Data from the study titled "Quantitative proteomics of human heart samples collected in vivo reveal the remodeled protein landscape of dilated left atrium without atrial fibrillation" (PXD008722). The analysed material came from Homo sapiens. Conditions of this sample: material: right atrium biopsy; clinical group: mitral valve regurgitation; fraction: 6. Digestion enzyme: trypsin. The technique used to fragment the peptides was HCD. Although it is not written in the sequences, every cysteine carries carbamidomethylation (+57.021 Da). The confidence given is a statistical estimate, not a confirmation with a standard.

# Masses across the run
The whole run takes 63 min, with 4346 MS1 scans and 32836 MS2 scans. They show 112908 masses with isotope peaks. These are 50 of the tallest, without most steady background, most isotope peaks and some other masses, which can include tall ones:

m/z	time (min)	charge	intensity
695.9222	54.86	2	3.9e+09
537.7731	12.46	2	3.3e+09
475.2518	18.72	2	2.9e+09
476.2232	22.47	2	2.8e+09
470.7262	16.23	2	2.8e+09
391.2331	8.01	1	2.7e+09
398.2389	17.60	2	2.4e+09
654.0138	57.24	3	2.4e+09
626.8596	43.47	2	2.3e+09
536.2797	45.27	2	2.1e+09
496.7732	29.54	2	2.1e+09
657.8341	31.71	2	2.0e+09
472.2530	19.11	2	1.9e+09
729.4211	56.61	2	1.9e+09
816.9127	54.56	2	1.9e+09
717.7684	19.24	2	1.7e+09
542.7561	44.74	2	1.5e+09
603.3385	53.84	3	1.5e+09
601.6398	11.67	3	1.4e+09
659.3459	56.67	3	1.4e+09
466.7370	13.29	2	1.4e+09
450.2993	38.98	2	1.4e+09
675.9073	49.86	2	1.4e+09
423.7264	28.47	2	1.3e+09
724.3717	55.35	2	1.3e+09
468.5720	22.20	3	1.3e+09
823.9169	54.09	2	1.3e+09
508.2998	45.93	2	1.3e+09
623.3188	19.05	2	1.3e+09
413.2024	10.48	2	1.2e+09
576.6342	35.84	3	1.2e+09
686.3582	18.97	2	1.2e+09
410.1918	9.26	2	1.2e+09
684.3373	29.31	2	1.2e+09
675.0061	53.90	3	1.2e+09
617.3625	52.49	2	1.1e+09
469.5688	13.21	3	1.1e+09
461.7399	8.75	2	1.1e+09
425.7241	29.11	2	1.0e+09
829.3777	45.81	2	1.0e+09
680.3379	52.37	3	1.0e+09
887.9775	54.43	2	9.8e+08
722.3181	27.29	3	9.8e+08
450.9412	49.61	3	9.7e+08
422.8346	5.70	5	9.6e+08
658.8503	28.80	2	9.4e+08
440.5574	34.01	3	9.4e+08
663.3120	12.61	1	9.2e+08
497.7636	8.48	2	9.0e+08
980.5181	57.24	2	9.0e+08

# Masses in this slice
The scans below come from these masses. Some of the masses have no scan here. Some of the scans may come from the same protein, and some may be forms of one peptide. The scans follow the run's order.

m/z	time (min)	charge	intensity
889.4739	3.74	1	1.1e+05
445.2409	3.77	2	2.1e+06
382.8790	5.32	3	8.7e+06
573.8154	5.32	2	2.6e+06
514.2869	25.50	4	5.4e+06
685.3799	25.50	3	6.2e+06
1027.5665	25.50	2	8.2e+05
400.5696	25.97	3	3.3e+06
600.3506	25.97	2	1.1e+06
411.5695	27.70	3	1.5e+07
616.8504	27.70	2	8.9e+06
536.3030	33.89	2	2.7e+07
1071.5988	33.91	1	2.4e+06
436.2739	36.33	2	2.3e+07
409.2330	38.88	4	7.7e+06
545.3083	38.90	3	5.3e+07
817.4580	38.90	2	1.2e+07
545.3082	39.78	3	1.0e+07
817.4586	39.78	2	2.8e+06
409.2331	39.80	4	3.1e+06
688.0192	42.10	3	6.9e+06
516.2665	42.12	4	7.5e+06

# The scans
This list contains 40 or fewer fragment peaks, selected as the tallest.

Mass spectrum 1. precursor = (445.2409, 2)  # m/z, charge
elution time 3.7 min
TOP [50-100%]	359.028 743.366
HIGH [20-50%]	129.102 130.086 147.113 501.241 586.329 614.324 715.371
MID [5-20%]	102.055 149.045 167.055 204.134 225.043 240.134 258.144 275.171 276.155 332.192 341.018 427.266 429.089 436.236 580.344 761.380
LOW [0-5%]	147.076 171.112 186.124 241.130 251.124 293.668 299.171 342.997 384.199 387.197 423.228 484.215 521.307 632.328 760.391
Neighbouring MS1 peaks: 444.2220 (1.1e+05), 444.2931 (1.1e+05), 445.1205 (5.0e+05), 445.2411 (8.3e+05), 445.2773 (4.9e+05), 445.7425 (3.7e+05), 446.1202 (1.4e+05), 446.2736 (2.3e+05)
Plausible peptides: {"TRENLEK": "98%"}
Protein: Caveolae-associated protein 1 (CAVIN1, Q6NZI2) (or a close relative)
Assigned peaks: 102.055 (imm(E)) | 129.102 (y1-18) | 130.086 (y1-17) | 147.113 (y1) | 241.130 (b2-17) | 251.124 (b4(2+)) | 258.144 (y2-18) | 276.155 (y2) | 387.197 (b3) | 436.236 (precursor-18(2+)) | 484.215 (b4-17) | 501.241 (b4) | 586.329 (a5) | 614.324 (b5) | 632.328 (y5) | 715.371 (a6) | 743.366 (b6)

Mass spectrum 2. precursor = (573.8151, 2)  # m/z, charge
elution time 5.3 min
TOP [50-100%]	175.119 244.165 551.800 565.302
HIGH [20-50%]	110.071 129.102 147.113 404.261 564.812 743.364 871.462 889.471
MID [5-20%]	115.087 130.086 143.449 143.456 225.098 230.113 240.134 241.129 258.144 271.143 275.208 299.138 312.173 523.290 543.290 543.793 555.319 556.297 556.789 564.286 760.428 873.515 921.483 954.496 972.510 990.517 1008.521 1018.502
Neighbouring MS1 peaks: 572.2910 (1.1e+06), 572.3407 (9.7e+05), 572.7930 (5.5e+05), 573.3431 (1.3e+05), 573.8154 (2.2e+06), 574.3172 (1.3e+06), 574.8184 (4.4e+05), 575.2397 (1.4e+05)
Compared with scan 1, the neutral mass is about 257.15 Da heavier. Recurring here: scan 1's b6. Shifted by that mass: that scan's b5 to 871.462 (b7 here), y1 to 404.261 (y3 here), y5 to 889.471 (y7 here).
Plausible peptides: {"TRENLEKTR": "99%"}
Protein: Caveolae-associated protein 1 (CAVIN1, Q6NZI2)
Assigned peaks: 175.119 (y1) | 240.134 (int EK-18) | 241.129 (b2-17) | 258.144 (int EK) | 404.261 (y3) | 523.290 (y8(2+)) | 564.812 (precursor-18(2+)) | 565.302 (precursor-17(2+)) | 743.364 (b6) | 760.428 (y6) | 871.462 (b7) | 889.471 (y7) | 954.496 (b8-18) | 972.510 (b8)

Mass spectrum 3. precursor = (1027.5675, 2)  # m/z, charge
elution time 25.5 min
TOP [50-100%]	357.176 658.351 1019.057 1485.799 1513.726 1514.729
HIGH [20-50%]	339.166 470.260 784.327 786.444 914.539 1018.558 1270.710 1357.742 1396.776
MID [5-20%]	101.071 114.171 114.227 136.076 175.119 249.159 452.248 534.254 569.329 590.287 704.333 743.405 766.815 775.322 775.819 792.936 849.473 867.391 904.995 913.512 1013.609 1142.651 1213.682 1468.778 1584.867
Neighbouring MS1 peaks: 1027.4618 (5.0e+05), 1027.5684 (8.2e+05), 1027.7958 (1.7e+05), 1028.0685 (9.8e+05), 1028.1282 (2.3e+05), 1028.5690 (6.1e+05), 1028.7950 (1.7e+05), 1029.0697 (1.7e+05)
Plausible peptides: {"EVQLVQSGAEVKKPGESLR": "99%"}
Protein: Immunoglobulin heavy variable 5-10-1 (IGHV5-10-1, A0A0J9YXX1)
Assigned peaks: 101.071 (imm(Q)) | 175.119 (y1) | 339.166 (b3-18) | 357.176 (b3) | 452.248 (b4-18) | 470.260 (b4) | 569.329 (b5) | 658.351 (y6) | 743.405 (y14(2+)) | 786.444 (y7) | 792.936 (y15(2+)) | 849.473 (y16(2+)) | 904.995 (y17-17(2+)) | 913.512 (y17(2+)) | 914.539 (y8) | 1013.609 (y9) | 1018.558 (precursor-18(2+)) | 1019.057 (precursor-17(2+)) | 1142.651 (y10) | 1213.682 (y11) | 1270.710 (y12) | 1357.742 (y13) | 1396.776 (b13) | 1468.778 (y14-17) | 1485.799 (y14) | 1584.867 (y15)

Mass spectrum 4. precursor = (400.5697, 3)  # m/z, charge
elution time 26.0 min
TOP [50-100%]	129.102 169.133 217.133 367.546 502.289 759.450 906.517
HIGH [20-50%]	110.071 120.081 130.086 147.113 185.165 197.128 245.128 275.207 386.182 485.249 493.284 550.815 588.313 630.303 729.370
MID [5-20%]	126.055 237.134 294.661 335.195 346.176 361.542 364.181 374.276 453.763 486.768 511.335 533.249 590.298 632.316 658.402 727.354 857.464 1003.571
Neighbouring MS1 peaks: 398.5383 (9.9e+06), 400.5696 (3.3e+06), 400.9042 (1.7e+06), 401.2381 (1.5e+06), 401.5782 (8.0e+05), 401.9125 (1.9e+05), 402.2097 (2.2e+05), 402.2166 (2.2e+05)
Plausible peptides: {"VPPFTFHVKK": "99%"}
Protein: Caveolae-associated protein 1 (CAVIN1, Q6NZI2)
Assigned peaks: 110.071 (imm(H)) | 120.081 (imm(F)) | 129.102 (y1-18) | 130.086 (y1-17) | 147.113 (y1) | 169.133 (a2) | 197.128 (b2) | 217.133 (int PF-28) | 237.134 (int HV) | 245.128 (int PF) | 275.207 (y2) | 335.195 (y8(3+)) | 346.176 (int PFT) | 367.546 (y9(3+)) | 374.276 (y3) | 386.182 (int TFH) | 453.763 (y7(2+)) | 485.249 (int TFHV) | 493.284 (y8-18(2+)) | 502.289 (y8(2+)) | 511.335 (y4) | 533.249 (int FTFH) | 550.815 (y9(2+)) | 590.298 (int PPFTF) | 630.303 (int PFTFH) | 658.402 (y5) | 727.354 (int PPFTFH) | 729.370 (int PFTFHV) | 759.450 (y6) | 906.517 (y7) | 1003.571 (y8)

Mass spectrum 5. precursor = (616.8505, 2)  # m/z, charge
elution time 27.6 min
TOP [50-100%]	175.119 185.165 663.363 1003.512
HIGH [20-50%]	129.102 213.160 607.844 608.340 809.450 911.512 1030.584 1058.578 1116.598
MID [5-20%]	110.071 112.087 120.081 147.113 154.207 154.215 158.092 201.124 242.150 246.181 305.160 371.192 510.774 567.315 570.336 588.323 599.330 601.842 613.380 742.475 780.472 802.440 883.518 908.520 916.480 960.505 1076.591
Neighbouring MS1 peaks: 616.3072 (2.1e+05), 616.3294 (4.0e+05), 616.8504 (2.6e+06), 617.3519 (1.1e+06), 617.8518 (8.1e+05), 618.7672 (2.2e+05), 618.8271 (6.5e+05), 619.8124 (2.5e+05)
Plausible peptides: {"VLSNRPIMFR": "99%"}
Protein: Ras GTPase-activating protein-binding protein 1 (G3BP1, Q13283)
Assigned peaks: 112.087 (imm(R-17)) | 120.081 (imm(F)) | 158.092 (y1-17) | 175.119 (y1) | 185.165 (a2) | 201.124 (int LS) | 213.160 (b2) | 305.160 (y2-17) | 510.774 (y8(2+)) | 567.315 (y9(2+)) | 570.336 (b5) | 607.844 (precursor-18(2+)) | 608.340 (precursor-17(2+)) | 663.363 (y5) | 780.472 (b7) | 802.440 (y6-17) | 883.518 (a8) | 911.512 (b8) | 916.480 (y7-17) | 1003.512 (y8-17) | 1030.584 (a9) | 1058.578 (b9) | 1116.598 (y9-17)

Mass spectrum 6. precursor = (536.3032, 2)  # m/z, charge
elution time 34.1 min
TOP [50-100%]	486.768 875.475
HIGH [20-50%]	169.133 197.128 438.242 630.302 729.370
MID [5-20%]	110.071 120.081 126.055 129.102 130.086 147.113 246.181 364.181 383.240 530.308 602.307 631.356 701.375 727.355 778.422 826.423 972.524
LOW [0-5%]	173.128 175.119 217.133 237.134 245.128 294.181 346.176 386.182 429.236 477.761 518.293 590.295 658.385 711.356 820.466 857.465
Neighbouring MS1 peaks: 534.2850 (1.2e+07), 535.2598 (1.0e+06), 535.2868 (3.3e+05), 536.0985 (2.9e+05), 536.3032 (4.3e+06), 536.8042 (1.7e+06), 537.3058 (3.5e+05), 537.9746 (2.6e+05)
Relative to scan 4, this peptide measures about 128.10 Da lighter. The peaks in common include that scan's b2 and y1. Moved by the same mass: scan 4's y3 to 246.181 (y2 here), y4 to 383.240 (y3 here), y5 to 530.308 (y4 here), y6 to 631.356 (y5 here), y7 to 778.422 (y6 here).
Plausible peptides: {"VPPFTFHVK": "99%"}
Protein: Caveolae-associated protein 1 (CAVIN1, Q6NZI2)
Assigned peaks: 110.071 (imm(H)) | 120.081 (imm(F)) | 129.102 (y1-18) | 130.086 (y1-17) | 147.113 (y1) | 169.133 (a2) | 197.128 (b2) | 217.133 (int PF-28) | 237.134 (int HV) | 245.128 (int PF) | 246.181 (y2) | 294.181 (b3) | 346.176 (int PFT) | 383.240 (y3) | 386.182 (int TFH) | 429.236 (y7-18(2+)) | 438.242 (y7(2+)) | 477.761 (y8-18(2+)) | 486.768 (y8(2+)) | 530.308 (y4) | 590.295 (int PPFTF) | 630.302 (int PFTFH) | 631.356 (y5) | 727.355 (int PPFTFH) | 729.370 (int PFTFHV) | 778.422 (y6) | 826.423 (b7) | 857.465 (y7-18) | 875.475 (y7) | 972.524 (y8)

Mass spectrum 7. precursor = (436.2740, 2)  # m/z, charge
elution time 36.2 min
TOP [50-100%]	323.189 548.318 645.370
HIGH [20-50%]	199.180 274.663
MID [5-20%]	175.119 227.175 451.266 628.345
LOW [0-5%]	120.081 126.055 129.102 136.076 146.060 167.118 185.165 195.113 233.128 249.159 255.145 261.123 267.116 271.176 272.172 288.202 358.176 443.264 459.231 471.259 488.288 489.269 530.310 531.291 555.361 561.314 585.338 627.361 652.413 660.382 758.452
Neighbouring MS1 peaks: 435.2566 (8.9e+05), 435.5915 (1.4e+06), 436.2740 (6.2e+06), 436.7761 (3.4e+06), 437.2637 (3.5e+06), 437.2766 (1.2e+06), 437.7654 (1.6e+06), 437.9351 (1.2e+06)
Plausible peptides: {"LLPPYLR": "99%"}
Protein: Nicotinamide phosphoribosyltransferase (NAMPT, P43490)
Assigned peaks: 136.076 (imm(Y)) | 167.118 (int PP-28) | 175.119 (y1) | 195.113 (int PP) | 199.180 (a2) | 227.175 (b2) | 233.128 (int PY-28) | 261.123 (int PY) | 271.176 (y2-17) | 274.663 (y4(2+)) | 288.202 (y2) | 323.189 (y5(2+)) | 358.176 (int PPY) | 451.266 (y3) | 471.259 (int LPPY) | 530.310 (y4-18) | 531.291 (y4-17) | 548.318 (y4) | 628.345 (y5-17) | 645.370 (y5) | 758.452 (y6)

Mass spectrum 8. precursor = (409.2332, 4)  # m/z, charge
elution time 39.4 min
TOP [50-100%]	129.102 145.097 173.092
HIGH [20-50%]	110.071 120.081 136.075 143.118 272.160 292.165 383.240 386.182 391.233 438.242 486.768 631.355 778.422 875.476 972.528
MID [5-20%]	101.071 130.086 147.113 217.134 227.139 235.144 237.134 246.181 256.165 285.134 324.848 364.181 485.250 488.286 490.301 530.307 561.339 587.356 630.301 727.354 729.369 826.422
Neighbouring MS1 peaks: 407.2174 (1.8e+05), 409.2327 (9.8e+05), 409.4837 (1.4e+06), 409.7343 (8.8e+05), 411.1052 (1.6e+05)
Relative to scan 6, this peptide measures about 562.31 Da heavier. Recurring here: that scan's y3, y4, y5, y6, y7, y7(2+), y8 and y8(2+).
Plausible peptides: {"TAVYKVPPFTFHVK": "99%"}
Protein: Caveolae-associated protein 1 (CAVIN1, Q6NZI2)
Assigned peaks: 110.071 (imm(H)) | 120.081 (imm(F)) | 129.102 (y1-18) | 130.086 (y1-17) | 136.075 (imm(Y)) | 145.097 (a2) | 147.113 (y1) | 173.092 (b2) | 237.134 (int HV) | 246.181 (y2) | 272.160 (b3) | 285.134 (int FH) | 292.165 (int YK) | 324.848 (y8(3+)) | 383.240 (y3) | 386.182 (int TFH) | 391.233 (int VYK) | 438.242 (y7(2+)) | 485.250 (int TFHV) | 486.768 (y8(2+)) | 488.286 (int YKVP) | 490.301 (int VYKV) | 530.307 (y4) | 630.301 (int PFTFH) | 631.355 (y5) | 727.354 (int PPFTFH) | 729.369 (int PFTFHV) | 778.422 (y6) | 875.476 (y7) | 972.528 (y8)

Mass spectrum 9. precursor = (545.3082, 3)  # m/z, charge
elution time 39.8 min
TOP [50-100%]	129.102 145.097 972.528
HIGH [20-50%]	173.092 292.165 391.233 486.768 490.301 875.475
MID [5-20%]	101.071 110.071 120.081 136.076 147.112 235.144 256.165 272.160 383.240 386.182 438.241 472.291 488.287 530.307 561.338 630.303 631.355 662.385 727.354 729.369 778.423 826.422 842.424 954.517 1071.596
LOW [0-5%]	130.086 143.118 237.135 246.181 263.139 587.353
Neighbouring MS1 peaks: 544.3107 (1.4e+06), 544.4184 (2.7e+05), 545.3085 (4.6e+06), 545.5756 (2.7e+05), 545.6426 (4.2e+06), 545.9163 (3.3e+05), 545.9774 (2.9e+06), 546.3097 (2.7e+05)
The same neutral mass as scan 8, at another charge and at about the same time. The peaks in common include scan 8's y3, y4, y5, y6, y7, y7(2+), y8 and y8(2+).
Plausible peptides: {"TAVYKVPPFTFHVK": "99%"}
Protein: Caveolae-associated protein 1 (CAVIN1, Q6NZI2)
Assigned peaks: 110.071 (imm(H)) | 120.081 (imm(F)) | 129.102 (y1-18) | 130.086 (y1-17) | 136.076 (imm(Y)) | 145.097 (a2) | 147.112 (y1) | 173.092 (b2) | 235.144 (int VY-28) | 237.135 (int HV) | 246.181 (y2) | 263.139 (int VY) | 272.160 (b3) | 292.165 (int YK) | 383.240 (y3) | 386.182 (int TFH) | 391.233 (int VYK) | 438.241 (y7(2+)) | 486.768 (y8(2+)) | 488.287 (int YKVP) | 490.301 (int VYKV) | 530.307 (y4) | 630.303 (int PFTFH) | 631.355 (y5) | 662.385 (b6) | 727.354 (int PPFTFH) | 729.369 (int PFTFHV) | 778.423 (y6) | 875.475 (y7) | 954.517 (y8-18) | 972.528 (y8) | 1071.596 (y9)

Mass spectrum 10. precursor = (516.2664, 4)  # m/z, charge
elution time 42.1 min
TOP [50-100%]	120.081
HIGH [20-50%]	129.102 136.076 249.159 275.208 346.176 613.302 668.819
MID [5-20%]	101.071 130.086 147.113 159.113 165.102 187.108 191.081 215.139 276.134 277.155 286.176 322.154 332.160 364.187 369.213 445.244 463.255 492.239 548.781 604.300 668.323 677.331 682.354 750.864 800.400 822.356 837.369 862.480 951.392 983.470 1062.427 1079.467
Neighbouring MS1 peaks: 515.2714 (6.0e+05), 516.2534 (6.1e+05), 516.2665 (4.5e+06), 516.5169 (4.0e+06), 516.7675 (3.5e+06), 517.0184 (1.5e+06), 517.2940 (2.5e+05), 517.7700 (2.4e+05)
Plausible peptides: {"LYSVVFQEICNRYDKK": "99%"}
Protein: Pseudouridine-5'-phosphatase (PUDP, Q08623)
Assigned peaks: 101.071 (imm(Q)) | 120.081 (imm(F)) | 129.102 (y1-18) | 130.086 (y1-17) | 136.076 (imm(Y)) | 147.113 (y1) | 187.108 (y3-17(2+)) | 249.159 (a2) | 275.208 (y2) | 276.134 (int FQ) | 277.155 (b2) | 286.176 (int SVV) | 346.176 (b3-18) | 364.187 (b3) | 445.244 (b4-18) | 463.255 (b4) | 492.239 (y7(2+)) | 548.781 (y8(2+)) | 604.300 (y9-18(2+)) | 613.302 (y9(2+)) | 668.323 (y10-18(2+)) | 668.819 (y10-17(2+)) | 677.331 (y10(2+)) | 750.864 (y11(2+)) | 800.400 (y12(2+)) | 983.470 (y7)

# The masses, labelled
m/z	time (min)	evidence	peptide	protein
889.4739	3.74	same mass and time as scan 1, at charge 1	TRENLEK	CAVIN1 (or a close relative)
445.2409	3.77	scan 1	TRENLEK	CAVIN1 (or a close relative)
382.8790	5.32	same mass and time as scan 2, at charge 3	TRENLEKTR	CAVIN1
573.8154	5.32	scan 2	TRENLEKTR	CAVIN1
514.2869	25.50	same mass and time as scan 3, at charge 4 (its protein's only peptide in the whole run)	EVQLVQSGAEVKKPGESLR	IGHV5-10-1 (rests on one peptide)
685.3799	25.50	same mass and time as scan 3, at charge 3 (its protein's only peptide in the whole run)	EVQLVQSGAEVKKPGESLR	IGHV5-10-1 (rests on one peptide)
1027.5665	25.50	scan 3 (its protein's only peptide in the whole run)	EVQLVQSGAEVKKPGESLR	IGHV5-10-1 (rests on one peptide)
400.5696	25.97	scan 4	VPPFTFHVKK	CAVIN1
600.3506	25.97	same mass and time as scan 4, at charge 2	VPPFTFHVKK	CAVIN1
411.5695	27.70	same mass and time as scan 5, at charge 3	VLSNRPIMFR	G3BP1
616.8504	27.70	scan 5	VLSNRPIMFR	G3BP1
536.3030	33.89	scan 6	VPPFTFHVK	CAVIN1
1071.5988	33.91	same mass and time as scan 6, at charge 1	VPPFTFHVK	CAVIN1
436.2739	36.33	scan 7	LLPPYLR	NAMPT
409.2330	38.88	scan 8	TAVYKVPPFTFHVK	CAVIN1
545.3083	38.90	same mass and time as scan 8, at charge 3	TAVYKVPPFTFHVK	CAVIN1
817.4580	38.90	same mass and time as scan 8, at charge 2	TAVYKVPPFTFHVK	CAVIN1
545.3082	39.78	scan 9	TAVYKVPPFTFHVK	CAVIN1
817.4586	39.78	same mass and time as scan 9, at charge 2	TAVYKVPPFTFHVK	CAVIN1
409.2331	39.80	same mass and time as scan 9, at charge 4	TAVYKVPPFTFHVK	CAVIN1
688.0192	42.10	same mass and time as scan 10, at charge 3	LYSVVFQEICNRYDKK	PUDP
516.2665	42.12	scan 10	LYSVVFQEICNRYDKK	PUDP

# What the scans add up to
- Scans 1, 2, 4, 6, 8 and 9: 5 peptides of Caveolae-associated protein 1 (CAVIN1, Q6NZI2). These scans cover residues 248-256 and 313-327 of its 390 residues. 1 of the peptides could also come from a close relative.